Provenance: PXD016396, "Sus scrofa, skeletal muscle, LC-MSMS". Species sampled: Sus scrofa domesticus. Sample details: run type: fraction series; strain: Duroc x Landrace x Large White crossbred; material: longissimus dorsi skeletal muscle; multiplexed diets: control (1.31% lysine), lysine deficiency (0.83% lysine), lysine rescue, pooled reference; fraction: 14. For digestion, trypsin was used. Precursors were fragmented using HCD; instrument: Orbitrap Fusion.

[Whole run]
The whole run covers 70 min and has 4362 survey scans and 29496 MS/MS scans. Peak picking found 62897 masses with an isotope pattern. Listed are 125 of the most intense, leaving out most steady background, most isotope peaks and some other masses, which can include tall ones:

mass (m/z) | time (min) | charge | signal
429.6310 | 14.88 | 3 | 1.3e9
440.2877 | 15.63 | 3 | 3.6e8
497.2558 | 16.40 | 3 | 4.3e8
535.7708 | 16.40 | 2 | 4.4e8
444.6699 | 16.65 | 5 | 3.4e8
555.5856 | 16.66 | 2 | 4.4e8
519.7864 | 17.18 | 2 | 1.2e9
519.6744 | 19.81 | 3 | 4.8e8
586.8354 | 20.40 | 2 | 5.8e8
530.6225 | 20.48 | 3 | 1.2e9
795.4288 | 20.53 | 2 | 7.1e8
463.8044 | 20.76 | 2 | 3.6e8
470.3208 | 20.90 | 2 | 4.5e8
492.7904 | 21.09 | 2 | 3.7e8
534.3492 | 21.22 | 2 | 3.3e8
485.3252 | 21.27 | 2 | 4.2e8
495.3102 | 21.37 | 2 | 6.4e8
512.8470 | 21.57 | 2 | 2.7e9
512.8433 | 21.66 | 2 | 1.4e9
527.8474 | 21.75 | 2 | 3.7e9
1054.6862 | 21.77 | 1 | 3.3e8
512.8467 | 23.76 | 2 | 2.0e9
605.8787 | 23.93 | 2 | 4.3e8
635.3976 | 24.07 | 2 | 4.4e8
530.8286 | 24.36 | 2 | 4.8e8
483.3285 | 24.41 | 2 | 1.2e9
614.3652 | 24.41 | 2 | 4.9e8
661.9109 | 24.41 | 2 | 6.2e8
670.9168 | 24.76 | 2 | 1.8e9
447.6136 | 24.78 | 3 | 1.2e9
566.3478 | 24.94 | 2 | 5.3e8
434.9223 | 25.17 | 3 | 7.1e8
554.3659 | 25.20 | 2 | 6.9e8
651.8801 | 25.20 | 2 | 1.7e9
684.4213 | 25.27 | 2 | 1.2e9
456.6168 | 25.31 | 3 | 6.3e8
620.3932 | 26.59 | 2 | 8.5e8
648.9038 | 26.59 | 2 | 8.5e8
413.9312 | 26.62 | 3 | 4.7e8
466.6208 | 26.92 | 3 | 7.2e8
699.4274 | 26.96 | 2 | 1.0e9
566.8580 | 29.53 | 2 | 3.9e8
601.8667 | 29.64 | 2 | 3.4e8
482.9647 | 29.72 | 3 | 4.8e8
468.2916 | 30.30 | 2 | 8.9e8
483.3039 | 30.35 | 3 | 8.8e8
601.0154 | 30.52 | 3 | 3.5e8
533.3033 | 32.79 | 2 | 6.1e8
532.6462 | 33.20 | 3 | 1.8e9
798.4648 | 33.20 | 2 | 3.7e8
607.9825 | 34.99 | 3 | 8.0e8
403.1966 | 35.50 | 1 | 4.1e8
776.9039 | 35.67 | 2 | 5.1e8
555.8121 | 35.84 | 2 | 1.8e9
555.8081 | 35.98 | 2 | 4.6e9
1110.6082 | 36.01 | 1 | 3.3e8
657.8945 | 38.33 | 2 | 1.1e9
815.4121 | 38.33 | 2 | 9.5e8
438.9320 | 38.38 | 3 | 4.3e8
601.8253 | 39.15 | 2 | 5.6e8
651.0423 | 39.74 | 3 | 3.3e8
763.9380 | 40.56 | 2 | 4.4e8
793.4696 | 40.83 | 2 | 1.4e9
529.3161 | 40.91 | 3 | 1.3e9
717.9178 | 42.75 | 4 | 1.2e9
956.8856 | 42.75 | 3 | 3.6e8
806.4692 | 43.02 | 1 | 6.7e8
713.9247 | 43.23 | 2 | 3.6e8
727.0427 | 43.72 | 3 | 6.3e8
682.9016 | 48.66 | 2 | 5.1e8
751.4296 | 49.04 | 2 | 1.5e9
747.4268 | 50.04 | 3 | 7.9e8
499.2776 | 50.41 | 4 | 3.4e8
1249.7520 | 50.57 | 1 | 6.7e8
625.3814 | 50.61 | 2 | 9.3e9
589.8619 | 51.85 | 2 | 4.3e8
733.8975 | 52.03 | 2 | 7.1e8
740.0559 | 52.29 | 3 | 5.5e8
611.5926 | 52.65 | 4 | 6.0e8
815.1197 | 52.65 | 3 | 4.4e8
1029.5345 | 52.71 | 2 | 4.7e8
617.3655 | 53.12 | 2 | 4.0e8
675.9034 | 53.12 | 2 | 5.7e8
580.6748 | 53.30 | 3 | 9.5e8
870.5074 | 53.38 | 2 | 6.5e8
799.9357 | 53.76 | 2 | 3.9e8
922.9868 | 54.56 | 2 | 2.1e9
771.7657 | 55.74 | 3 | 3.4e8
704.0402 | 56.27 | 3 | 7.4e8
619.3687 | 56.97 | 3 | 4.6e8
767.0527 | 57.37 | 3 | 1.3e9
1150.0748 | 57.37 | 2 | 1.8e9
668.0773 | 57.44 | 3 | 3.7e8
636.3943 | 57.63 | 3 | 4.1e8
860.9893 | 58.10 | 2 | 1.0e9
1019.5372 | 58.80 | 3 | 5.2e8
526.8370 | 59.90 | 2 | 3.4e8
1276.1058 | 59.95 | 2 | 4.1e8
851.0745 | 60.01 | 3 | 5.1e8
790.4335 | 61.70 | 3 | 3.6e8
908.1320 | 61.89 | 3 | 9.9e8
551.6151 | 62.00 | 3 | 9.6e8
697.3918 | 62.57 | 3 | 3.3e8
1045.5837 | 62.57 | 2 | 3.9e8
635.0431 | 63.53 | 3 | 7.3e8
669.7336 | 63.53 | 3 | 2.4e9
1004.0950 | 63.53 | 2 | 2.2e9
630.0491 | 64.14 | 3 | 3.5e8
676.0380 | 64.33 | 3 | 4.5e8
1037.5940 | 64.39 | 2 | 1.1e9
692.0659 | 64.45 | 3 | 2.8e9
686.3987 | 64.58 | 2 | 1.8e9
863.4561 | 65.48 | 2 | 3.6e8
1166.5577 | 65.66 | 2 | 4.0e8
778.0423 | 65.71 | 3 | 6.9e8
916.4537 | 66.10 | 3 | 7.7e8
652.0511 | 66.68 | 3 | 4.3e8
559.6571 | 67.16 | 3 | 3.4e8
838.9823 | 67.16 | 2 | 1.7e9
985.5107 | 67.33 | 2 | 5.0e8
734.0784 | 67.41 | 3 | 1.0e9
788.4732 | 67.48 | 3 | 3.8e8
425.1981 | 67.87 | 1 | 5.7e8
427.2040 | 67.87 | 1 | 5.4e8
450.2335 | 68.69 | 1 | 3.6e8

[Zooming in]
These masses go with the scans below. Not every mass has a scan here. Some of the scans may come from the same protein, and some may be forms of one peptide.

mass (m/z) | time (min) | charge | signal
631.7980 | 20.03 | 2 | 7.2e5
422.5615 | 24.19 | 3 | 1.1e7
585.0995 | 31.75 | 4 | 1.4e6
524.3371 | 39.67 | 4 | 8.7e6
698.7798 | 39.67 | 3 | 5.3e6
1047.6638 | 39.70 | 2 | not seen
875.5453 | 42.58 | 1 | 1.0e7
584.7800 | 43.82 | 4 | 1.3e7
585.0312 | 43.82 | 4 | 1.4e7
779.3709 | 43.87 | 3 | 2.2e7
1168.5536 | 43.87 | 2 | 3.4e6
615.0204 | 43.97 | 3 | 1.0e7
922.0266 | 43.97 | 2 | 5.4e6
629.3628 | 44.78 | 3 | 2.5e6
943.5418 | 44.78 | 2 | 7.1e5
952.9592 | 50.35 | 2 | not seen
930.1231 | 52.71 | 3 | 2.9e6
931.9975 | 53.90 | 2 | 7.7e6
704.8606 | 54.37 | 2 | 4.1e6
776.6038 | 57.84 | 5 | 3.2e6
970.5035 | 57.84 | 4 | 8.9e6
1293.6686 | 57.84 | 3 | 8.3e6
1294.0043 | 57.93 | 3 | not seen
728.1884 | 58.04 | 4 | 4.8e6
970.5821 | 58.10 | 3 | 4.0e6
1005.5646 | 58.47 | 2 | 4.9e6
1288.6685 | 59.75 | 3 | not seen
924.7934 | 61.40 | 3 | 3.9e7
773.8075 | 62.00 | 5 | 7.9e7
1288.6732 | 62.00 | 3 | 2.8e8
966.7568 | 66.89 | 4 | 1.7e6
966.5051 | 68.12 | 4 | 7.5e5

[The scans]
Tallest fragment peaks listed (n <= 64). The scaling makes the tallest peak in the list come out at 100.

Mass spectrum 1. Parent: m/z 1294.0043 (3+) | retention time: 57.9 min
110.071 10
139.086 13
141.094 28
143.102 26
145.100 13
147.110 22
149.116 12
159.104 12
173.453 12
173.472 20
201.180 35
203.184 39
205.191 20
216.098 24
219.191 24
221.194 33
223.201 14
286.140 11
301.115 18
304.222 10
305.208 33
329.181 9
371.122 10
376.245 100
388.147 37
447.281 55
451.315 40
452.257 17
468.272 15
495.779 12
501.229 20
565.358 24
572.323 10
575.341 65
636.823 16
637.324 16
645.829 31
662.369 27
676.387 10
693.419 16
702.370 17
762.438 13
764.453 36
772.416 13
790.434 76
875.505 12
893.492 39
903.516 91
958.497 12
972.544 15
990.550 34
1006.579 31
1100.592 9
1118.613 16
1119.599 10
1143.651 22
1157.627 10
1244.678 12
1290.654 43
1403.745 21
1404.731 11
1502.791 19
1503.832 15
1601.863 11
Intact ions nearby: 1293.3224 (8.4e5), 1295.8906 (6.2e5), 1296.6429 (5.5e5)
Ranking:
#1 (+304.21)-AAQSQLSQGDLVVAIDGVNTDTM(+15.99)THLEAQNK(+304.21) as its M+1 isotope | fairly high
Protein: LIM domain binding 3 (A0A8D2C6K9)
Peaks accounted for:
110.071,imm. H
216.098,internal QS
286.140,internal GDL
301.115,internal QGD
329.181,internal SQL
376.245,b1
388.147,internal SQGD
447.281,b2
451.315,y1
565.358,y2
572.323,y7(2+)
575.341,b3
662.369,b4
676.387,y3-NH3
693.419,y3
762.438,a5
764.453,y4
772.416,b5-H2O
790.434,b5
893.492,y5
903.516,b6
972.544,b7-H2O
990.550,b7
1006.579,y6
1100.592,b8-H2O
1118.613,b8
1143.651,y7
1157.627,b9-H2O
1244.678,y8
1290.654,b10
1403.745,b11
1502.791,b12
1601.863,b13

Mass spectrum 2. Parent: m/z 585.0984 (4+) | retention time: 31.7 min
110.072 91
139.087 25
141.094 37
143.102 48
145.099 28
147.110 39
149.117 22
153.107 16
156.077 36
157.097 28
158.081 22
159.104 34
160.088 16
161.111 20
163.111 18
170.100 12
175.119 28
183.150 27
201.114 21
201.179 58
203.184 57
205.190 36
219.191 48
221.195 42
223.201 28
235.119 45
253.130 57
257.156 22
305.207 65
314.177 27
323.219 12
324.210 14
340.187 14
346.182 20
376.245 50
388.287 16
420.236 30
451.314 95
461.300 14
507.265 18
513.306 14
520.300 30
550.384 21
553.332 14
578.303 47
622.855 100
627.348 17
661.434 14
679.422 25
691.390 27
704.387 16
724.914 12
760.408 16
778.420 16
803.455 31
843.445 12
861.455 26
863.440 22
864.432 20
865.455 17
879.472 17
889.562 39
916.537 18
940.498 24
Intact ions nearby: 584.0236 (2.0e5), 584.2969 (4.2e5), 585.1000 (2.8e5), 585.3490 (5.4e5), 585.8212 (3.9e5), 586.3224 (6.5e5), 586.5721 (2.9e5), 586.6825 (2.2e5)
Ranking:
#1 (+304.21)-DSALSTHK(+304.21)PIEVK(+304.21) | high
Protein: LIM domain binding 3 (A0A8D2C6K9)
Peaks accounted for:
110.072,imm. H
420.236,b1
451.314,y1
507.265,b2
550.384,y2
578.303,b3
661.434,y6(2+)
679.422,y3
691.390,b4
724.914,b8(2+)
760.408,b5-H2O
778.420,b5
861.455,b6-H2O
879.472,b6
889.562,y5

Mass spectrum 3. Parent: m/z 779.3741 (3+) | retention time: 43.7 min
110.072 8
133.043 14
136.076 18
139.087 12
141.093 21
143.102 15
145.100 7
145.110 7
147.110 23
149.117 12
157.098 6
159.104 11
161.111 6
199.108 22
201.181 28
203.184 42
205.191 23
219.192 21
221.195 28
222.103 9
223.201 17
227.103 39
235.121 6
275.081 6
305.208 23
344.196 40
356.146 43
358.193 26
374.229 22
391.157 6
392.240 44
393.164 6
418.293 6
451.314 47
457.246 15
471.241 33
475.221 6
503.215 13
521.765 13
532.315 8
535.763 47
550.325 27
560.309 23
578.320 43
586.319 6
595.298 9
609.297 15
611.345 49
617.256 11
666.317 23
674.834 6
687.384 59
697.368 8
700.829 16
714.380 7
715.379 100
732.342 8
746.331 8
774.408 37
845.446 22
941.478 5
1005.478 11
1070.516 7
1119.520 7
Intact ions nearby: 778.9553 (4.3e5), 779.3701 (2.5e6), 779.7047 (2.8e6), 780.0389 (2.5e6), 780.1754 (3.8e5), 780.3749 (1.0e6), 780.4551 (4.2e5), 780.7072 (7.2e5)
Ranking:
#1 (+304.21)-SWHPEEFNC(+57.02)AYC(+57.02)K(+304.21) | high
Protein: LIM domain binding 3 (A0A8D2C6K9)
Peaks accounted for:
110.072,imm. H
133.043,imm. C(cam)
136.076,imm. Y
199.108,internal PE-CO
227.103,internal PE
275.081,internal NC(+57.02)
356.146,internal PEE
358.193,b3(2+)
391.157,internal EFN
392.240,b1
451.314,y1
471.241,b5(2+)
503.215,internal PEEF
535.763,b6(2+)
550.325,a2
560.309,b2-H2O
578.320,b2
609.297,b7(2+)
611.345,y2
617.256,internal PEEFN
666.317,b8(2+)
687.384,a3
697.368,b3-H2O
715.379,b3
746.331,b9(2+)
774.408,y3
845.446,y4
941.478,b5
1005.478,y5
1070.516,b6
1119.520,y6

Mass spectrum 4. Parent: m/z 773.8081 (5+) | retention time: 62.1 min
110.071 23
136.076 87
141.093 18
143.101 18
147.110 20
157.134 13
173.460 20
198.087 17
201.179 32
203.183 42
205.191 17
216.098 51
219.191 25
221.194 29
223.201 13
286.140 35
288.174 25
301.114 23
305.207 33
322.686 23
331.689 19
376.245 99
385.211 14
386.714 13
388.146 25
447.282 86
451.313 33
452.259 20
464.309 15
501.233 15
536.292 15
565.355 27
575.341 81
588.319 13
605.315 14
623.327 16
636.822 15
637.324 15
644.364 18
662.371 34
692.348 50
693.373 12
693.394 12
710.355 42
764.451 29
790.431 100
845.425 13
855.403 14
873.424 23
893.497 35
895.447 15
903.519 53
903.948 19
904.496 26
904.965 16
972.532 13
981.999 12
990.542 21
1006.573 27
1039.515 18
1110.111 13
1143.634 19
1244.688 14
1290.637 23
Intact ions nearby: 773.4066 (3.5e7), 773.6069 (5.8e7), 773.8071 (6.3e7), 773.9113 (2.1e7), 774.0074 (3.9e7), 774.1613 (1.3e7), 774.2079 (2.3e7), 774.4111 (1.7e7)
Ranking:
#1 (+304.21)-AAQSQLSQGDLVVAIDGVNTDTMTHLEAQNK(+304.21) as its M+2 isotope | high
Protein: LIM domain binding 3 (A0A8D2C6K9)
Peaks accounted for:
110.071,imm. H
198.087,internal QS-H2O
216.098,internal QS
286.140,internal GDL
301.114,internal QGD
376.245,b1
388.146,internal SQGD
447.282,b2
451.313,y1
565.355,y2
575.341,b3
644.364,b4-H2O
662.371,b4
764.451,y4
790.431,b5
893.497,y5
895.447,y13-NH3(2+)
903.519,b6
903.948,y13(2+)
972.532,b7-H2O
981.999,y15(2+)
990.542,b7
1006.573,y6
1039.515,y16(2+)
1143.634,y7
1244.688,y8
1290.637,b10

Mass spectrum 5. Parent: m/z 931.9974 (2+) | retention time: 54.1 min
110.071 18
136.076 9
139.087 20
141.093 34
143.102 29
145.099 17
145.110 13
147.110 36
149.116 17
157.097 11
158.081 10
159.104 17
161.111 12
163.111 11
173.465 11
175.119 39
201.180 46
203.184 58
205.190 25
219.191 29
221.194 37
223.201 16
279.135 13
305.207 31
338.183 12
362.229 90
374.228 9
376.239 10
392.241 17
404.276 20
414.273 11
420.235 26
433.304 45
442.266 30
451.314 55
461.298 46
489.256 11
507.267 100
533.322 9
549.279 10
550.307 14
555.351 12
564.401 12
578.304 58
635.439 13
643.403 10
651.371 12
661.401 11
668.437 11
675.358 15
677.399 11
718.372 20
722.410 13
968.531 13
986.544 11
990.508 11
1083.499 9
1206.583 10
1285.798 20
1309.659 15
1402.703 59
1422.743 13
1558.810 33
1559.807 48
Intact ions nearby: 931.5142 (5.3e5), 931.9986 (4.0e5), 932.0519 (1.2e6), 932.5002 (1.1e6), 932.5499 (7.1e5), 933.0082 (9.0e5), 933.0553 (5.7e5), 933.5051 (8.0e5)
Ranking:
#1 (+304.21)-GVPVSEAEC(+57.02)TALGLR | fairly high
Protein: Mitochondrial amidoxime reducing component 2 (A0A480MK06)
Peaks accounted for:
175.119,y1
433.304,a2
461.298,b2
990.508,y9
1206.583,y11
1402.703,y13

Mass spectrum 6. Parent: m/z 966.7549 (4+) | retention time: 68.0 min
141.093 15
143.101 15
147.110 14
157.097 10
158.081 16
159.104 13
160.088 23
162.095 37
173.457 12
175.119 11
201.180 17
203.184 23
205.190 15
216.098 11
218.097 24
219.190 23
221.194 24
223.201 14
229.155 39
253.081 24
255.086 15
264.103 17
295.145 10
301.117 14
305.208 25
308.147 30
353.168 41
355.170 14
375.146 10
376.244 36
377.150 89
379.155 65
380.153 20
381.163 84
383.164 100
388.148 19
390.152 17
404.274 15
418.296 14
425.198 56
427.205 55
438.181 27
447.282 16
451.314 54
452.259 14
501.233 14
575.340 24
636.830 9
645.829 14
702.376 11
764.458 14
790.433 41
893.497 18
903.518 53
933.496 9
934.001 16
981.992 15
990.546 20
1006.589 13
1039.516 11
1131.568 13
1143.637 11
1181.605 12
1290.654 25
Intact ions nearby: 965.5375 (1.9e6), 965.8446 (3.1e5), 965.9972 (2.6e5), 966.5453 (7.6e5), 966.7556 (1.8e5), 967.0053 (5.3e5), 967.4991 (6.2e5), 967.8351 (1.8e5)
Ranking:
#1 (+304.21)-AAQSQLSQGDLVVAIDGVNTDTMTHLEAQNK(+304.21) as its M+1 isotope | high
Protein: LIM domain binding 3 (A0A8D2C6K9)
Peaks accounted for:
376.244,b1
388.148,internal SQGD
447.282,b2
451.314,y1
575.340,b3
764.458,y4
790.433,b5
893.497,y5
903.518,b6
981.992,y15(2+)
990.546,b7
1006.589,y6
1039.516,y16(2+)
1131.568,y18(2+)
1143.637,y7
1290.654,b10

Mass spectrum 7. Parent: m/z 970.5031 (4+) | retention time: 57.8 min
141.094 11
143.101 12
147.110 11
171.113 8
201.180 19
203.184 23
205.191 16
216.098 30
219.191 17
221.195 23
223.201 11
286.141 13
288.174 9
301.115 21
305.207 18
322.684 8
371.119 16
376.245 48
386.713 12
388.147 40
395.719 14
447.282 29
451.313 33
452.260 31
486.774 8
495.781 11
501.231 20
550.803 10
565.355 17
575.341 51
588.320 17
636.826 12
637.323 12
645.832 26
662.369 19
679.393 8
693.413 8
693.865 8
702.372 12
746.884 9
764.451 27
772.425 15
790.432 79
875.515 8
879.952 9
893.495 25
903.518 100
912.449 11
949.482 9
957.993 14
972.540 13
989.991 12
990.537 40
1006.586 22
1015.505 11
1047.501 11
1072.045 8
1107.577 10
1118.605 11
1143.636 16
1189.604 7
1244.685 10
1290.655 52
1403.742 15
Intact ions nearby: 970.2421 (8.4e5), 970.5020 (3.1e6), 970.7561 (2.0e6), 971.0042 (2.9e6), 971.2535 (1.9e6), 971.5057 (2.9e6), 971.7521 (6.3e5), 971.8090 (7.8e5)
Ranking:
#1 (+304.21)-AAQSQLSQGDLVVAIDGVNTDTM(+15.99)THLEAQNK(+304.21) | high
Protein: LIM domain binding 3 (A0A8D2C6K9)
Peaks accounted for:
171.113,internal VA
216.098,internal QS
286.141,internal GDL
301.115,internal QGD
376.245,b1
388.147,internal SQGD
447.282,b2
451.313,y1
565.355,y2
575.341,b3
662.369,b4
693.413,y3
746.884,y10(2+)
764.451,y4
772.425,b5-H2O
790.432,b5
875.515,a6
893.495,y5
903.518,b6
957.993,y15-CH4SO(2+)
972.540,b7-H2O
989.991,y15(2+)
990.537,b7
1006.586,y6
1015.505,y16-CH4SO(2+)
1047.501,y16(2+)
1118.605,b8
1143.636,y7
1244.685,y8
1290.655,b10
1403.742,b11

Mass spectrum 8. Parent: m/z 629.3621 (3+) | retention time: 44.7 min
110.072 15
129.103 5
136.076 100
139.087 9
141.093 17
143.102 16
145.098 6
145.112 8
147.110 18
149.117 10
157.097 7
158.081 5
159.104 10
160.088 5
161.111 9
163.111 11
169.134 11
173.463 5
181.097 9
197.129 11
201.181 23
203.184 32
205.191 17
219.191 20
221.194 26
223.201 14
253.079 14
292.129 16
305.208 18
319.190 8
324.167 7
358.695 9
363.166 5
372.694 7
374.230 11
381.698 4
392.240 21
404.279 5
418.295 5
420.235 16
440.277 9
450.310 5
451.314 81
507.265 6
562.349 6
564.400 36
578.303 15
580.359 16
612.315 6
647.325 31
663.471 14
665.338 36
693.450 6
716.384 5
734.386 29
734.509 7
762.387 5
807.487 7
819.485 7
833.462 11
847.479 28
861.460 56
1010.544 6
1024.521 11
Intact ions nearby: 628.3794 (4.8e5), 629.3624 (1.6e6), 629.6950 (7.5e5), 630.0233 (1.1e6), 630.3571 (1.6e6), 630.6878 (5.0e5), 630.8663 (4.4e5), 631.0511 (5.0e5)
Ranking:
#1 (+304.21)-DSASPVYQAVIK(+304.21) | high
Protein: LIM domain binding 3 (A0A8D2C6K9)
Peaks accounted for:
136.076,imm. Y
169.134,internal PV-CO
197.129,internal PV
292.129,internal YQ
363.166,internal YQA
392.240,a1
420.235,b1
451.314,y1
507.265,b2
564.400,y2
578.303,b3
647.325,b4-H2O
663.471,y3
665.338,b4
734.509,y4
762.387,b5
833.462,a6
861.460,b6
1024.521,b7

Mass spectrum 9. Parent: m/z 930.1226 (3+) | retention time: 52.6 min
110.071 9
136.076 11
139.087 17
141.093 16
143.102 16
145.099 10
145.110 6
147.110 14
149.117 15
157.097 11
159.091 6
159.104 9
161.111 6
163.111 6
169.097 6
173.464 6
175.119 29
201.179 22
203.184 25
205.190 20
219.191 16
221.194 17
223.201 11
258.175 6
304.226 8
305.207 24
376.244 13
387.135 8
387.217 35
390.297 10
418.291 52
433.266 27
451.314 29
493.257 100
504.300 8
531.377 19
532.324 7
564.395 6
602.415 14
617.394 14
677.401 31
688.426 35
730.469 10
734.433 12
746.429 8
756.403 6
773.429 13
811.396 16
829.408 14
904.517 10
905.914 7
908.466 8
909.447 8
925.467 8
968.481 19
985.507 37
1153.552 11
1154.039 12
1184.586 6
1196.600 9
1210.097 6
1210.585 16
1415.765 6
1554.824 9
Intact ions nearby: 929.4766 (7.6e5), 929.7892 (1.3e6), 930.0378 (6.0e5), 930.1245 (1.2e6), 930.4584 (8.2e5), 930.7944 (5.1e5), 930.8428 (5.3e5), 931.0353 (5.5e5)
Ranking:
#1 (+304.21)-ILAQM(+15.99)TGTEYMQDPDEEALRR as its M+1 isotope | low
#2 (+304.21)-ILAQMTGTEYM(+15.99)QDPDEEALRR as its M+1 isotope | very low
The site of the modification is ambiguous.
Protein: LIM domain binding 3 (A0A8D2C6K9)
Fragments explained for the leading candidate:
136.076,imm. Y
175.119,y1
258.175,y4(2+)
387.217,y6(2+)
390.297,a1
418.291,b1
493.257,y8(2+)
531.377,b2
602.415,b3
730.469,b4
756.403,y6-NH3
773.429,y6
908.466,precursor-CH4SO(3+)
968.481,y8-NH3
985.507,y8
1210.585,y10-H2O

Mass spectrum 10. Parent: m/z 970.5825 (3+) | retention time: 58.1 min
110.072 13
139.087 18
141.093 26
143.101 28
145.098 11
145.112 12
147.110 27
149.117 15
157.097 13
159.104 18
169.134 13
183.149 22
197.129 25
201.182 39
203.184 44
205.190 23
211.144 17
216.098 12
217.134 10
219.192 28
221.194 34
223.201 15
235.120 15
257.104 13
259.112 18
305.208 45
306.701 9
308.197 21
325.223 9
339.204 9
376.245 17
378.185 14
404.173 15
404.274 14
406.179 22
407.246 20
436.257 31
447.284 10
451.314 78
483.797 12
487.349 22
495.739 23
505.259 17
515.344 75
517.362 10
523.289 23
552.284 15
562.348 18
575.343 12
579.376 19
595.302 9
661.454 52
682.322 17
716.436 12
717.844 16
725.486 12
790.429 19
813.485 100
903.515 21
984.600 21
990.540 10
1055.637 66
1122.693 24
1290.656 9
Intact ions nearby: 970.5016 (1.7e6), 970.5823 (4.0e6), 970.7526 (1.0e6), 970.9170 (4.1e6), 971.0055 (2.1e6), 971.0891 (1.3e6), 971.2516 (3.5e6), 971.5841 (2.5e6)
Ranking:
#1 (+304.21)-PIPISTAAPPIQSPLPVIPHQK(+304.21) | fairly high
Protein: a variant or close relative of LIM domain binding 3 (A0A8D2C6K9)
Peaks accounted for:
110.072,imm. H
308.197,internal PPI
339.204,internal PIQ
407.246,y4(2+)
436.257,internal PPIQ
451.314,y1
487.349,a2
515.344,b2
523.289,internal PPIQS
562.348,y2-NH3
579.376,y2
716.436,y3
725.486,b4
813.485,y4
984.600,b7
1055.637,b8
1122.693,y7

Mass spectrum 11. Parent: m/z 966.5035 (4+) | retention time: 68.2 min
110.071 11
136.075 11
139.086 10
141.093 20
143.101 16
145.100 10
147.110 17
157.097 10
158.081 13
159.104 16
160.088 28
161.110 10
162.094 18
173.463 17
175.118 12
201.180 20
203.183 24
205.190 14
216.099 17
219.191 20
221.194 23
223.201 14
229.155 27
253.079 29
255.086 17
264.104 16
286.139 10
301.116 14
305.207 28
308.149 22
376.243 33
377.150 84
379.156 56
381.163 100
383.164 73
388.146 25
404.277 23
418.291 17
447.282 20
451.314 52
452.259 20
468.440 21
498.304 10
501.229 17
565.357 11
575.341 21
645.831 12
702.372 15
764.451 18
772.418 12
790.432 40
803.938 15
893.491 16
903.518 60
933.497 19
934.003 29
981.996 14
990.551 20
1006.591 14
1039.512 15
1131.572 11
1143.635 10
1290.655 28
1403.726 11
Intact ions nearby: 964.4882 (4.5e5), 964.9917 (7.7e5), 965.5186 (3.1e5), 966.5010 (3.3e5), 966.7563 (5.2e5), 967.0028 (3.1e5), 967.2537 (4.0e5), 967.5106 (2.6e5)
Compared with scan 7, this peptide measures about 16.00 Da lighter. The peaks in common include that scan's b10, b11, y1, y2, y4, y5, y6 and y7. Shifted by that mass, divided by the ion's charge: scan 7's y15(2+) to 981.996, y16(2+) to 1039.512.
Ranking:
#1 (+304.21)-AAQSQLSQGDLVVAIDGVNTDTMTHLEAQNK(+304.21) | high
Protein: LIM domain binding 3 (A0A8D2C6K9)
Peaks accounted for:
110.071,imm. H
286.139,internal GDL
376.243,b1
388.146,internal SQGD
447.282,b2
451.314,y1
565.357,y2
575.341,b3
764.451,y4
772.418,b5-H2O
790.432,b5
893.491,y5
903.518,b6
981.996,y15(2+)
990.551,b7
1006.591,y6
1039.512,y16(2+)
1131.572,y18(2+)
1143.635,y7
1290.655,b10
1403.726,b11

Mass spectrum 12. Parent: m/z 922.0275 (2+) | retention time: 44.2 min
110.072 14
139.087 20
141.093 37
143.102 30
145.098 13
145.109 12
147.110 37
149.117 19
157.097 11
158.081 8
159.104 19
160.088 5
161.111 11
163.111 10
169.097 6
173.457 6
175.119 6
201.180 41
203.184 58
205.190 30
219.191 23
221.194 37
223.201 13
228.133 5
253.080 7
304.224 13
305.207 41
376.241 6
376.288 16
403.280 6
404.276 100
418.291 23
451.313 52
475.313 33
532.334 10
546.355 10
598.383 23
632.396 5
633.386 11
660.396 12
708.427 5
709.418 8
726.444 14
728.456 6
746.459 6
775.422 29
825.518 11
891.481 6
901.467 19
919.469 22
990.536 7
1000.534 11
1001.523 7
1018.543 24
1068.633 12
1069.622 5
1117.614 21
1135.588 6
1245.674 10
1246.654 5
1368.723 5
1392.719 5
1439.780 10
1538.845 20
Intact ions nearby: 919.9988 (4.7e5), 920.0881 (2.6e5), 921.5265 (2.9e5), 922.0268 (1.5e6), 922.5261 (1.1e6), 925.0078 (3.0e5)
Ranking:
#1 (+304.21)-VAGQDGSVVQFK(+304.21) | high
Protein: Small ubiquitin-related modifier 2 (SUMO2, P61958)
Peaks accounted for:
228.133,internal VQ
376.288,a1
404.276,b1
451.313,y1
475.313,b2
532.334,b3
598.383,y2
660.396,b4
708.427,y3-H2O
709.418,y3-NH3
726.444,y3
775.422,b5
825.518,y4
891.481,a7
901.467,b7-H2O
919.469,b7
1000.534,b8-H2O
1001.523,b8-NH3
1018.543,b8
1068.633,y7
1117.614,b9
1245.674,b10
1368.723,y10
1392.719,b11
1439.780,y11

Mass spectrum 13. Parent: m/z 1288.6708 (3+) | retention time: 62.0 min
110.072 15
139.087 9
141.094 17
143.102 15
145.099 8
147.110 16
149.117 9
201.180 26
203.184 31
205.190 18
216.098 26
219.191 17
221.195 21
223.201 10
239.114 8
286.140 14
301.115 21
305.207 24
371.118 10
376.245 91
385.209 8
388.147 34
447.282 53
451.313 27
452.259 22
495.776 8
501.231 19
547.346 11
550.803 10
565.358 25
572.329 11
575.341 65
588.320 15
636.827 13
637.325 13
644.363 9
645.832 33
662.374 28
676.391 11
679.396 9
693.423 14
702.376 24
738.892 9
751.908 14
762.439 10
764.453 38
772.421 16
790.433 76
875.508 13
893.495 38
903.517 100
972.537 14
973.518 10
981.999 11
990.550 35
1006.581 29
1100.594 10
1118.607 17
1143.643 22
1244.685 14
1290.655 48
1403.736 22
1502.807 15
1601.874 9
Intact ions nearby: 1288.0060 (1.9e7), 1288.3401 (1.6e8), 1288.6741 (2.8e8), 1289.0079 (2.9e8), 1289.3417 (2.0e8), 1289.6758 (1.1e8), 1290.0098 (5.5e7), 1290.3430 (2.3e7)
Ranking:
#1 (+304.21)-AAQSQLSQGDLVVAIDGVNTDTMTHLEAQNK(+304.21) as its M+1 isotope | high
Protein: LIM domain binding 3 (A0A8D2C6K9)
Peaks accounted for:
110.072,imm. H
216.098,internal QS
239.114,internal TH
286.140,internal GDL
301.115,internal QGD
376.245,b1
385.209,internal GDLV
388.147,internal SQGD
447.282,b2
451.313,y1
547.346,a3
565.358,y2
572.329,y7(2+)
575.341,b3
644.363,b4-H2O
662.374,b4
676.391,y3-NH3
693.423,y3
738.892,y10(2+)
762.439,a5
764.453,y4
772.421,b5-H2O
790.433,b5
893.495,y5
903.517,b6
972.537,b7-H2O
973.518,b7-NH3
981.999,y15(2+)
990.550,b7
1006.581,y6
1100.594,b8-H2O
1118.607,b8
1143.643,y7
1244.685,y8
1290.655,b10
1403.736,b11
1502.807,b12
1601.874,b13

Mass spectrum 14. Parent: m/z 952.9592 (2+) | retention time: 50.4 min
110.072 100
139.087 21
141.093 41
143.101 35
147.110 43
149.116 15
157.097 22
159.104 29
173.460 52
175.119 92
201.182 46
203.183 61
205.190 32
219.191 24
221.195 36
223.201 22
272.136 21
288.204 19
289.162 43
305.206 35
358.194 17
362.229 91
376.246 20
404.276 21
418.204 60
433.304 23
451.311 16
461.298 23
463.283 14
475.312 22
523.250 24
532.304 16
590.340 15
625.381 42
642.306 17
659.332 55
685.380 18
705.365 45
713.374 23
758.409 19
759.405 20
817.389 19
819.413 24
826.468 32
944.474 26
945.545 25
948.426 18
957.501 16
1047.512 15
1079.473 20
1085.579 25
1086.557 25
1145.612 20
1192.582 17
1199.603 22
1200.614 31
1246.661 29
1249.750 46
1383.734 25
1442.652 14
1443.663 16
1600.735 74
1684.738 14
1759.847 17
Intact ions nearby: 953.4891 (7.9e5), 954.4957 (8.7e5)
Ranking:
#1 (+304.21)-GTSYLMMGQVDENR | high
Protein: Procollagen C-endopeptidase enhancer 1 (A0A8D1G8D9)
Peaks accounted for:
175.119,y1
272.136,y2-NH3
289.162,y2
362.229,b1
418.204,y3
463.283,b2
532.304,b3-H2O
685.380,a4
713.374,b4
817.389,y7
826.468,b5
948.426,y8
957.501,b6
1079.473,y9
1442.652,y12
1443.663,y12 M+1

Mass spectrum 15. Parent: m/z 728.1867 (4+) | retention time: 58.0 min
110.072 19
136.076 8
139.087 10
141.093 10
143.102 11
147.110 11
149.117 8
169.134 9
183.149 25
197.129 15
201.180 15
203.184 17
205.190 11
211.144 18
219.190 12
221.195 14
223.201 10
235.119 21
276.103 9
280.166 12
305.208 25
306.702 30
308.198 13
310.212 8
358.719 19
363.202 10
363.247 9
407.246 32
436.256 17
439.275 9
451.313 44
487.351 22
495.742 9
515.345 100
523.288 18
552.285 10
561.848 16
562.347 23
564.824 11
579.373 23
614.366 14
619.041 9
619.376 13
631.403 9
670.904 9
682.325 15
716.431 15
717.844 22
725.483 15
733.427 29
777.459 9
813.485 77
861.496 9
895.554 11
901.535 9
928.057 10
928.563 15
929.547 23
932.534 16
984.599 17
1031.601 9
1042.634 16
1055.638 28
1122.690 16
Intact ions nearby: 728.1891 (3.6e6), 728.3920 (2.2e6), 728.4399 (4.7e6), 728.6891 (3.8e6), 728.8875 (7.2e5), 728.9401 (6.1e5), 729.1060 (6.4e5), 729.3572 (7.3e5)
The same neutral mass as scan 10, in a different charge state and at about the same time. Recurring here: scan 10's b7, b8, y1, y2, y3, y4, y4(2+) and y7.
Ranking:
#1 (+304.21)-PIPISTAAPPIQSPLPVIPHQK(+304.21) | fairly high
Protein: a variant or close relative of LIM domain binding 3 (A0A8D2C6K9)
Peaks accounted for:
110.072,imm. H
169.134,internal PV-CO
183.149,internal IP-CO
197.129,internal PV
211.144,internal IP
235.119,internal PH
308.198,internal PPI
310.212,internal LPV
358.719,y3(2+)
407.246,y4(2+)
436.256,internal PPIQ
451.313,y1
487.351,a2
515.345,b2
523.288,internal PPIQS
561.848,y7(2+)
562.347,y2-NH3
579.373,y2
619.041,y14(3+)
619.376,y14(3+) M+1
716.431,y3
725.483,b4
813.485,y4
895.554,b6-H2O
928.057,y14(2+)
928.563,y14(2+) M+1
984.599,b7
1055.638,b8
1122.690,y7

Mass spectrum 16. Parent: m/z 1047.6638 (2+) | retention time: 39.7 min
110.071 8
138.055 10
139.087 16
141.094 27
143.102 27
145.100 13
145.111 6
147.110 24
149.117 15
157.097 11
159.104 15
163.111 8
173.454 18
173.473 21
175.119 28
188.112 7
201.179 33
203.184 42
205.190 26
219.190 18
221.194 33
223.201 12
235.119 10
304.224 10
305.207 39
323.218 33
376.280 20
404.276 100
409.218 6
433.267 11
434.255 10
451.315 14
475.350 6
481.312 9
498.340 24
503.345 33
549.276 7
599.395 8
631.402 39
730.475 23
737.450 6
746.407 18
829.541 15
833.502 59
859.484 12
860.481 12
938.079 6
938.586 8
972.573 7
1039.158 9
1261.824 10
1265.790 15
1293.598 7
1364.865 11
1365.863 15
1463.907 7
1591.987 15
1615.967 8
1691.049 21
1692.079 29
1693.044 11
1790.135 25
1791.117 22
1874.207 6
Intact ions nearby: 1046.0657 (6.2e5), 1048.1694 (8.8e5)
Ranking:
#1 (+304.21)-VVQVVK(+304.21)PHTPLIR | high
Protein: Alpha-ketoglutarate dehydrogenase subunit 4 (A0A8D0NVV3)
Peaks accounted for:
110.071,imm. H
175.119,y1
235.119,internal PH
376.280,a1
404.276,b1
475.350,a2
481.312,y4-NH3
498.340,y4
503.345,b2
599.395,y5
631.402,b3
730.475,b4
829.541,b5
833.502,y7
1039.158,precursor-NH3(2+)
1261.824,b6
1265.790,y8
1364.865,y9
1365.863,y9 M+1
1463.907,y10
1591.987,y11
1691.049,y12
1790.135,b11-NH3

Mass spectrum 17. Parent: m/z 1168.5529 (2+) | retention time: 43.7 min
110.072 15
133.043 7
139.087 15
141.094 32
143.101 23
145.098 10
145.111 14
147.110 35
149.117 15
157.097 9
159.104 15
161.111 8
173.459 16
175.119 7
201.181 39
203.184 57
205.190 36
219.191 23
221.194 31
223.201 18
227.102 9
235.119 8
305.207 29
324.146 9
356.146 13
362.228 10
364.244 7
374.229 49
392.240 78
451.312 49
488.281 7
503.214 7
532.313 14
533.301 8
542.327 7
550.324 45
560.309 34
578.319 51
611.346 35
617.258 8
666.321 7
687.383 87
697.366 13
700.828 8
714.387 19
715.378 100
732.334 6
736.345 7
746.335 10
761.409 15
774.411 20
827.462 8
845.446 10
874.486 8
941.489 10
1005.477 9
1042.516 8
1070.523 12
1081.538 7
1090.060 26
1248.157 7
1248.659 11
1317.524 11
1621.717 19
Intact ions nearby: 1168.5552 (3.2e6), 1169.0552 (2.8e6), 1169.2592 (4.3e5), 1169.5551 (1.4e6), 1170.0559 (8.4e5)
The same neutral mass as scan 3, in a different charge state and at about the same time. Recurring here: that scan's b6, b8(2+), b9(2+), y1, y2, y3, y4 and y5.
Ranking:
#1 (+304.21)-SWHPEEFNC(+57.02)AYC(+57.02)K(+304.21) | high
Protein: LIM domain binding 3 (A0A8D2C6K9)
Peaks accounted for:
110.072,imm. H
133.043,imm. C(cam)
227.102,internal PE
235.119,internal HP
324.146,internal WH
356.146,internal PEE
364.244,a1
392.240,b1
451.312,y1
503.214,internal PEEF
550.324,a2
560.309,b2-H2O
578.319,b2
611.346,y2
617.258,internal PEEFN
666.321,b8(2+)
687.383,a3
697.366,b3-H2O
715.378,b3
746.335,b9(2+)
774.411,y3
845.446,y4
941.489,b5
1005.477,y5
1042.516,a6
1070.523,b6
1621.717,y10

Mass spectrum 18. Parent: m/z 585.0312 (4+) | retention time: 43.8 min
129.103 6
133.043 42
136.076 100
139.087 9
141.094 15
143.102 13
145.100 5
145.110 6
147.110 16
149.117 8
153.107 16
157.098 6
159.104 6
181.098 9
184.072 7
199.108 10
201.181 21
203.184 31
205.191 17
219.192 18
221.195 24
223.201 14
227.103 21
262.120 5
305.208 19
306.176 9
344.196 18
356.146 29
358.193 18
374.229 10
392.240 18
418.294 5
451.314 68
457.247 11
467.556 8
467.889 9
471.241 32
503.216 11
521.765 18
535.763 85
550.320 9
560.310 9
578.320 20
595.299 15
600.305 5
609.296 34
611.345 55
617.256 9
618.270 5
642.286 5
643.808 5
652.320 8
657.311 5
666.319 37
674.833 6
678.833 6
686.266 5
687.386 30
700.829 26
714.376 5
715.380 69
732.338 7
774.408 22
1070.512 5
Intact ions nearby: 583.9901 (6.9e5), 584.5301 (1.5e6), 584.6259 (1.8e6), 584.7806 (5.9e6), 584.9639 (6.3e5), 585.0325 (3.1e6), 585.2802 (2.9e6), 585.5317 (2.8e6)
Ranking:
#1 (+304.21)-SWHPEEFNC(+57.02)AYC(+57.02)K(+304.21) as its M+1 isotope | high
Protein: LIM domain binding 3 (A0A8D2C6K9)
Peaks accounted for:
133.043,imm. C(cam)
136.076,imm. Y
199.108,internal PE-CO
227.103,internal PE
262.120,internal FN
306.176,y2(2+)
356.146,internal PEE
358.193,b3(2+)
392.240,b1
451.314,y1
471.241,b5(2+)
535.763,b6(2+)
550.320,a2
560.310,b2-H2O
578.320,b2
609.296,b7(2+)
611.345,y2
617.256,internal PEEFN
657.311,b8-H2O(2+)
666.319,b8(2+)
687.386,a3
715.380,b3
774.408,y3
1070.512,b6

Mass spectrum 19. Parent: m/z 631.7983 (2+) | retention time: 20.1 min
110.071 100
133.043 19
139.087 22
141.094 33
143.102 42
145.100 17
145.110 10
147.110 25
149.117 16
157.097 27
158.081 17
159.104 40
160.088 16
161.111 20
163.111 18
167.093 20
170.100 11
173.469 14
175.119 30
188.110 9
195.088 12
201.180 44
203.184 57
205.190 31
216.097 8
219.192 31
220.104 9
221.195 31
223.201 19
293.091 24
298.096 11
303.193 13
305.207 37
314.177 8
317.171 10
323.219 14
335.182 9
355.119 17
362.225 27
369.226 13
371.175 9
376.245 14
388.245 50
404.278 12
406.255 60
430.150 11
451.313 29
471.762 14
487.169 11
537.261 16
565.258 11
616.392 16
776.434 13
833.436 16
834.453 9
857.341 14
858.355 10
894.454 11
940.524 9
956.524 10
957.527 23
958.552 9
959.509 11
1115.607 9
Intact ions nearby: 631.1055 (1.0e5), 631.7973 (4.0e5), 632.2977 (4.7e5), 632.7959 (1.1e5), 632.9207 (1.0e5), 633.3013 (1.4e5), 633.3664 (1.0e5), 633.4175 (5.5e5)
Ranking:
#1 (+304.21)-TPLC(+57.02)GHC(+57.02)N | fairly high
Protein: LIM domain binding 3 (A0A8D2C6K9)
Peaks accounted for:
110.071,imm. H
133.043,imm. C(cam)
293.091,y2
355.119,internal C(+57.02)GH
371.175,internal PLC(+57.02)
406.255,b1
430.150,y3
487.169,y4
565.258,internal PLC(+57.02)GH
616.392,b3
776.434,b4
833.436,b5
857.341,y7

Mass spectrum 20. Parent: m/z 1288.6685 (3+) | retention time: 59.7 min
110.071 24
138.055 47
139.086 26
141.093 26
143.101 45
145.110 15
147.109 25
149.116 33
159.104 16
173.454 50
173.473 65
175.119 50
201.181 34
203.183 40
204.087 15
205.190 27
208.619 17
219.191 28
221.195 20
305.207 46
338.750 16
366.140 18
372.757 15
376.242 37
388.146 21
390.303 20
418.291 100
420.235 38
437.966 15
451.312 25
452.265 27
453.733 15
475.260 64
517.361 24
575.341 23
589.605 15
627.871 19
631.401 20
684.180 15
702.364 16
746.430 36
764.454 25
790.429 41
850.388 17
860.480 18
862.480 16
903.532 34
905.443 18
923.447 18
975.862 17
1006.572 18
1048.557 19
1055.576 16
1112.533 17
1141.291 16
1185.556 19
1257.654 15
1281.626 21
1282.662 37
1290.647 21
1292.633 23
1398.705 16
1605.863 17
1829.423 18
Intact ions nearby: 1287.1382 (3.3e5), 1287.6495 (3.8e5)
Ranking:
#1 (+304.21)-AAQSQLSQGDLVVAIDGVNTDTMTHLEAQNK(+304.21) as its M+1 isotope | medium
#2 (+304.21)-AAQSQLSQGDLVVAIDGVN(+0.98)TDTMTHLEAQNK(+304.21) | very low
Either deamidation, or the instrument picked a heavier isotope.
Protein: LIM domain binding 3 (A0A8D2C6K9)
Fragments explained for the leading candidate:
110.071,imm. H
305.207,whole tag
376.242,b1
451.312,y1
575.341,b3
764.454,y4
790.429,b5
1006.572,y6
1282.662,precursor-NH3(3+)
1290.647,b10

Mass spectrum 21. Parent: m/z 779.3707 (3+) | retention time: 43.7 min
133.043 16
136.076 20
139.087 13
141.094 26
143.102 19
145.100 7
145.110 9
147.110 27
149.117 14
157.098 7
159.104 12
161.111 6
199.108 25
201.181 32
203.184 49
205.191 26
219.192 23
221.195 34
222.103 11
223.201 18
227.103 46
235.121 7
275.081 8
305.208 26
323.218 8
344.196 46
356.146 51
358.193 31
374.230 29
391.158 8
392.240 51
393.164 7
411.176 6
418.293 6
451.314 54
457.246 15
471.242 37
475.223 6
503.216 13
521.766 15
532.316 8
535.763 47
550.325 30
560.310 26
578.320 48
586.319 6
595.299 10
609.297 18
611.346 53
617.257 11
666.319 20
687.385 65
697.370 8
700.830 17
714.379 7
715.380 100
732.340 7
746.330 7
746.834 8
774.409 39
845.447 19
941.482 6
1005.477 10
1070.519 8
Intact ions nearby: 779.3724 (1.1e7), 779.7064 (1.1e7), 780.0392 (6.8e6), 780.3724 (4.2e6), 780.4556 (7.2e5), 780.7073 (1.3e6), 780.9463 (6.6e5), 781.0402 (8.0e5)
Same neutral mass as scan 17, at another charge and at about the same time. Recurring here: that scan's b6, b8(2+), b9(2+), y1, y2, y3, y4 and y5.
Ranking:
#1 (+304.21)-SWHPEEFNC(+57.02)AYC(+57.02)K(+304.21) | high
Protein: LIM domain binding 3 (A0A8D2C6K9)
Peaks accounted for:
133.043,imm. C(cam)
136.076,imm. Y
199.108,internal PE-CO
227.103,internal PE
275.081,internal NC(+57.02)
356.146,internal PEE
358.193,b3(2+)
391.158,internal EFN
392.240,b1
451.314,y1
471.242,b5(2+)
503.216,internal PEEF
535.763,b6(2+)
550.325,a2
560.310,b2-H2O
578.320,b2
609.297,b7(2+)
611.346,y2
617.257,internal PEEFN
666.319,b8(2+)
687.385,a3
697.370,b3-H2O
715.380,b3
746.330,b9(2+)
746.834,b9(2+) M+1
774.409,y3
845.447,y4
941.482,b5
1005.477,y5
1070.519,b6

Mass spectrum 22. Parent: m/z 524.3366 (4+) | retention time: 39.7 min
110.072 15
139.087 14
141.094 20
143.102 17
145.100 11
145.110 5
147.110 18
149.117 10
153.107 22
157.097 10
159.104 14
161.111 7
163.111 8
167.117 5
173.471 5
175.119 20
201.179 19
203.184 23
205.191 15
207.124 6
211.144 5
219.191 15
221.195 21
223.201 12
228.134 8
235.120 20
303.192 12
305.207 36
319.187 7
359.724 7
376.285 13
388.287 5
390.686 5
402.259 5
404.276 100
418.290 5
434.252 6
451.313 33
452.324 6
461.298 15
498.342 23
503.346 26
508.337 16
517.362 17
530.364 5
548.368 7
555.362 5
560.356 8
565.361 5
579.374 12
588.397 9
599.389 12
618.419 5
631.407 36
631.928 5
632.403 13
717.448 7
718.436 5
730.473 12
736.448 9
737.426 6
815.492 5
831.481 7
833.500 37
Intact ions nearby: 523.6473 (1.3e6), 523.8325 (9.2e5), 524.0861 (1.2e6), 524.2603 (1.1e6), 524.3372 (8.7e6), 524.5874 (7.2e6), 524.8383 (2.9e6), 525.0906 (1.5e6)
The same neutral mass as scan 16, in a different charge state and at about the same time. Shared peaks include scan 16's b1, b2, b3, b4, y1, y4, y5 and y7.
Ranking:
#1 (+304.21)-VVQVVK(+304.21)PHTPLIR | high
Protein: Alpha-ketoglutarate dehydrogenase subunit 4 (A0A8D0NVV3)
Peaks accounted for:
110.072,imm. H
175.119,y1
359.724,y6-H2O(2+)
376.285,a1
404.276,b1
498.342,y4
503.346,b2
565.361,b10(3+)
599.389,y5
631.407,b3
718.436,y6-H2O
730.473,b4
736.448,y6
815.492,y7-H2O
833.500,y7

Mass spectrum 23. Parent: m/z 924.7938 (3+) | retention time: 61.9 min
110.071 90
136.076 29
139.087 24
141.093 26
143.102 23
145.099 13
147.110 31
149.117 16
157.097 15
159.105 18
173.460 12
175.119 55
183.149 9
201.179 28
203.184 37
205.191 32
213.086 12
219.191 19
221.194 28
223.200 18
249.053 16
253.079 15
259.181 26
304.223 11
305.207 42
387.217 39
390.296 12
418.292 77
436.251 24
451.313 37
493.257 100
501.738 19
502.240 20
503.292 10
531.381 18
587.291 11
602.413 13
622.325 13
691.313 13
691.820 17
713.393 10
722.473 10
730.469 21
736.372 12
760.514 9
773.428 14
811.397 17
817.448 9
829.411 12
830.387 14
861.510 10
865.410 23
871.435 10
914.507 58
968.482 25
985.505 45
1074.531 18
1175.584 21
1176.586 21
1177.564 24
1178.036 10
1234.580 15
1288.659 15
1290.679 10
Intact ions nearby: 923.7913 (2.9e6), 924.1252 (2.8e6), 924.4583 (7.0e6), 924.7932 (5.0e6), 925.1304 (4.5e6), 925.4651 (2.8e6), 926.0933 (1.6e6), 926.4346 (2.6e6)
Ranking:
#1 (+304.21)-ILAQMTGTEYMQDPDEEALRR as its M+1 isotope | medium
Protein: LIM domain binding 3 (A0A8D2C6K9), if the peptide is right
Peaks accounted for:
136.076,imm. Y
175.119,y1
387.217,y6(2+)
390.296,a1
418.292,b1
493.257,y8(2+)
531.381,b2
602.413,b3
730.469,b4
773.428,y6
861.510,b5
871.435,y7-NH3
968.482,y8-NH3
985.505,y8

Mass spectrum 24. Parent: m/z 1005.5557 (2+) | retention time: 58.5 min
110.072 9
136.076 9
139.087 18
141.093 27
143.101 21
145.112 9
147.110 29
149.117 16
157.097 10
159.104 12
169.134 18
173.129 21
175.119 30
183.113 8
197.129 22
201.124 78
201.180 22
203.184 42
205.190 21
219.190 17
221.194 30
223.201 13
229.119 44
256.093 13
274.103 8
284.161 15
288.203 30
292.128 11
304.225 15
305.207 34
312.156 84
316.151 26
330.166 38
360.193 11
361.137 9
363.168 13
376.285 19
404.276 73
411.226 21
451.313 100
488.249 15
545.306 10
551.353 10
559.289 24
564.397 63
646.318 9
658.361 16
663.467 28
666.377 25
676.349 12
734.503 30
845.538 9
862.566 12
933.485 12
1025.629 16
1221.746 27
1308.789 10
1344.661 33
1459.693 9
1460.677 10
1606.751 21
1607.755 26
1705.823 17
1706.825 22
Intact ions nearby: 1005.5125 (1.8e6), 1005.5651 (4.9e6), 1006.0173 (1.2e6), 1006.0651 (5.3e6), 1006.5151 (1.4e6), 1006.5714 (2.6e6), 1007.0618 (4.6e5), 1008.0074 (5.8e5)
Compared with scan 8, this peptide measures about 124.03 Da heavier. The peaks in common include scan 8's y1, y2, y3 and y4.
Ranking:
#1 DLTVDSASPVYQAVIK(+304.21) | high
Protein: LIM domain binding 3 (A0A8D2C6K9)
Peaks accounted for:
136.076,imm. Y
201.124,a2
229.119,b2
256.093,internal DSA-H2O
274.103,internal DSA
284.161,internal SPV
312.156,b3-H2O
316.151,internal TVD
330.166,b3
360.193,internal PVY
361.137,internal DSAS
363.168,internal YQA
411.226,b4-H2O
451.313,y1
488.249,internal PVYQ
559.289,internal PVYQA
564.397,y2
663.467,y3
734.503,y4
845.538,y5-NH3
862.566,y5
1025.629,y6
1221.746,y8
1308.789,y9

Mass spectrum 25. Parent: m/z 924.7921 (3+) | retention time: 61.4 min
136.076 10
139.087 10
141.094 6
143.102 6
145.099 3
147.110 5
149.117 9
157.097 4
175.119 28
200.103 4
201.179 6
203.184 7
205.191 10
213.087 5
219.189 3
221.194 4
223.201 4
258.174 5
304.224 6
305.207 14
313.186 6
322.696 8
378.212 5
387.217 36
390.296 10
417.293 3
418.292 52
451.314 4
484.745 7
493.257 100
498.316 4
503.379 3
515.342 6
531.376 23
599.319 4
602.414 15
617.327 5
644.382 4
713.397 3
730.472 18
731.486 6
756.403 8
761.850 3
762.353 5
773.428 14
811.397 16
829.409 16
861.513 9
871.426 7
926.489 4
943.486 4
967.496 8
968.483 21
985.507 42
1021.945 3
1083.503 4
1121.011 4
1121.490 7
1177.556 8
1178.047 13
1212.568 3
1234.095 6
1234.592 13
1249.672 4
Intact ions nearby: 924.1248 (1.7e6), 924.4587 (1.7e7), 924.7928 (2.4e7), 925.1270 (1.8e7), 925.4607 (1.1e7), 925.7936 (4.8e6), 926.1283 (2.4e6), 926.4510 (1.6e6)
Ranking:
#1 (+304.21)-ILAQMTGTEYMQDPDEEALRR as its M+1 isotope | fairly high
#2 (+304.21)-ILAQMTGTEYMQ(+0.98)DPDEEALRR | very low
Either deamidation, or the instrument picked a heavier isotope.
Protein: LIM domain binding 3 (A0A8D2C6K9)
Fragments explained for the leading candidate:
136.076,imm. Y
175.119,y1
200.103,internal AQ
213.087,internal DP
258.174,y4(2+)
313.186,internal LAQ
322.696,y5(2+)
378.212,y6-H2O(2+)
387.217,y6(2+)
390.296,a1
418.292,b1
484.745,y8-NH3(2+)
493.257,y8(2+)
498.316,y4-NH3
503.379,a2
515.342,y4
531.376,b2
602.414,b3
644.382,y5
730.472,b4
756.403,y6-NH3
761.850,y12(2+)
762.353,y12(2+) M+1
773.428,y6
861.513,b5
871.426,y7-NH3
967.496,y8-H2O
968.483,y8-NH3
985.507,y8
1083.503,y9-NH3
1121.011,y19(2+)
1177.556,y20(2+)
1249.672,b9

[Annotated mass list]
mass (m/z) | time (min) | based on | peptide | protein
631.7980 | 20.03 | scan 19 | (+304.21)-TPLC(+57.02)GHC(+57.02)N | LIM domain binding 3 (A0A8D2C6K9)
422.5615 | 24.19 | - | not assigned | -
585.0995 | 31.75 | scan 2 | (+304.21)-DSALSTHK(+304.21)PIEVK(+304.21) | LIM domain binding 3 (A0A8D2C6K9)
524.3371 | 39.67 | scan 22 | (+304.21)-VVQVVK(+304.21)PHTPLIR | Alpha-ketoglutarate dehydrogenase subunit 4 (A0A8D0NVV3)
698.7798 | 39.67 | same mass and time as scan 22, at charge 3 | (+304.21)-VVQVVK(+304.21)PHTPLIR | Alpha-ketoglutarate dehydrogenase subunit 4 (A0A8D0NVV3)
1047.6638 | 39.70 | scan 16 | (+304.21)-VVQVVK(+304.21)PHTPLIR | Alpha-ketoglutarate dehydrogenase subunit 4 (A0A8D0NVV3)
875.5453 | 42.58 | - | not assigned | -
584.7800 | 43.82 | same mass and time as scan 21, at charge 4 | (+304.21)-SWHPEEFNC(+57.02)AYC(+57.02)K(+304.21) | LIM domain binding 3 (A0A8D2C6K9)
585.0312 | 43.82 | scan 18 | (+304.21)-SWHPEEFNC(+57.02)AYC(+57.02)K(+304.21) as its M+1 isotope | LIM domain binding 3 (A0A8D2C6K9)
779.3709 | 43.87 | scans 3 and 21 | (+304.21)-SWHPEEFNC(+57.02)AYC(+57.02)K(+304.21) | LIM domain binding 3 (A0A8D2C6K9)
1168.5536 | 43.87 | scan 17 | (+304.21)-SWHPEEFNC(+57.02)AYC(+57.02)K(+304.21) | LIM domain binding 3 (A0A8D2C6K9)
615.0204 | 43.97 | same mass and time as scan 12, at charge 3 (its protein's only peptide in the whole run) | (+304.21)-VAGQDGSVVQFK(+304.21) | SUMO2 (rests on one peptide)
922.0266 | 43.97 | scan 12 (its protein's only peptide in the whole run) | (+304.21)-VAGQDGSVVQFK(+304.21) | SUMO2 (rests on one peptide)
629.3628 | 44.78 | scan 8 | (+304.21)-DSASPVYQAVIK(+304.21) | LIM domain binding 3 (A0A8D2C6K9)
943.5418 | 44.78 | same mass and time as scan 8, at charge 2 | (+304.21)-DSASPVYQAVIK(+304.21) | LIM domain binding 3 (A0A8D2C6K9)
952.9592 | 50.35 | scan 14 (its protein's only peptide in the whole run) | (+304.21)-GTSYLMMGQVDENR | Procollagen C-endopeptidase enhancer 1 (A0A8D1G8D9) (rests on one peptide)
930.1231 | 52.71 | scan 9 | (+304.21)-ILAQM(+15.99)TGTEYMQDPDEEALRR as its M+1 isotope (site uncertain) | LIM domain binding 3 (A0A8D2C6K9)
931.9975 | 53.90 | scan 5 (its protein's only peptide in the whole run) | (+304.21)-GVPVSEAEC(+57.02)TALGLR | Mitochondrial amidoxime reducing component 2 (A0A480MK06) (rests on one peptide)
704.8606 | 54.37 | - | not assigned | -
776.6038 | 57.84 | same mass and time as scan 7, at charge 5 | (+304.21)-AAQSQLSQGDLVVAIDGVNTDTM(+15.99)THLEAQNK(+304.21) | LIM domain binding 3 (A0A8D2C6K9)
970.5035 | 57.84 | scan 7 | (+304.21)-AAQSQLSQGDLVVAIDGVNTDTM(+15.99)THLEAQNK(+304.21) | LIM domain binding 3 (A0A8D2C6K9)
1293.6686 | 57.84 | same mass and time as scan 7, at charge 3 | (+304.21)-AAQSQLSQGDLVVAIDGVNTDTM(+15.99)THLEAQNK(+304.21) | LIM domain binding 3 (A0A8D2C6K9)
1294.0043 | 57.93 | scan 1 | (+304.21)-AAQSQLSQGDLVVAIDGVNTDTM(+15.99)THLEAQNK(+304.21) as its M+1 isotope | LIM domain binding 3 (A0A8D2C6K9)
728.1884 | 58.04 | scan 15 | (+304.21)-PIPISTAAPPIQSPLPVIPHQK(+304.21) | a variant or close relative of LIM domain binding 3 (A0A8D2C6K9)
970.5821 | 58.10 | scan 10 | (+304.21)-PIPISTAAPPIQSPLPVIPHQK(+304.21) | a variant or close relative of LIM domain binding 3 (A0A8D2C6K9)
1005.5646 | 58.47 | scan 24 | DLTVDSASPVYQAVIK(+304.21) | LIM domain binding 3 (A0A8D2C6K9)
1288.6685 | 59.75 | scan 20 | (+304.21)-AAQSQLSQGDLVVAIDGVNTDTMTHLEAQNK(+304.21) as its M+1 isotope (uncertain) | LIM domain binding 3 (A0A8D2C6K9)
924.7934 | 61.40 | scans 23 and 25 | (+304.21)-ILAQMTGTEYMQDPDEEALRR as its M+1 isotope | LIM domain binding 3 (A0A8D2C6K9)
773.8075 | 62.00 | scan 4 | (+304.21)-AAQSQLSQGDLVVAIDGVNTDTMTHLEAQNK(+304.21) as its M+2 isotope | LIM domain binding 3 (A0A8D2C6K9)
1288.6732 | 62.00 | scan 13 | (+304.21)-AAQSQLSQGDLVVAIDGVNTDTMTHLEAQNK(+304.21) as its M+1 isotope | LIM domain binding 3 (A0A8D2C6K9)
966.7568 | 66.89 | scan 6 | (+304.21)-AAQSQLSQGDLVVAIDGVNTDTMTHLEAQNK(+304.21) as its M+1 isotope | LIM domain binding 3 (A0A8D2C6K9)
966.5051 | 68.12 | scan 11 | (+304.21)-AAQSQLSQGDLVVAIDGVNTDTMTHLEAQNK(+304.21) | LIM domain binding 3 (A0A8D2C6K9)

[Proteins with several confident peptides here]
- Scans 1, 2, 3, 4, 6, 7, 8, 9, 10, 11, 13, 15, 17, 18, 19, 20, 21, 24 and 25: 8 peptides of LIM domain binding 3 (A0A8D2C6K9) or of its close relatives. Scan 23 may belong here too.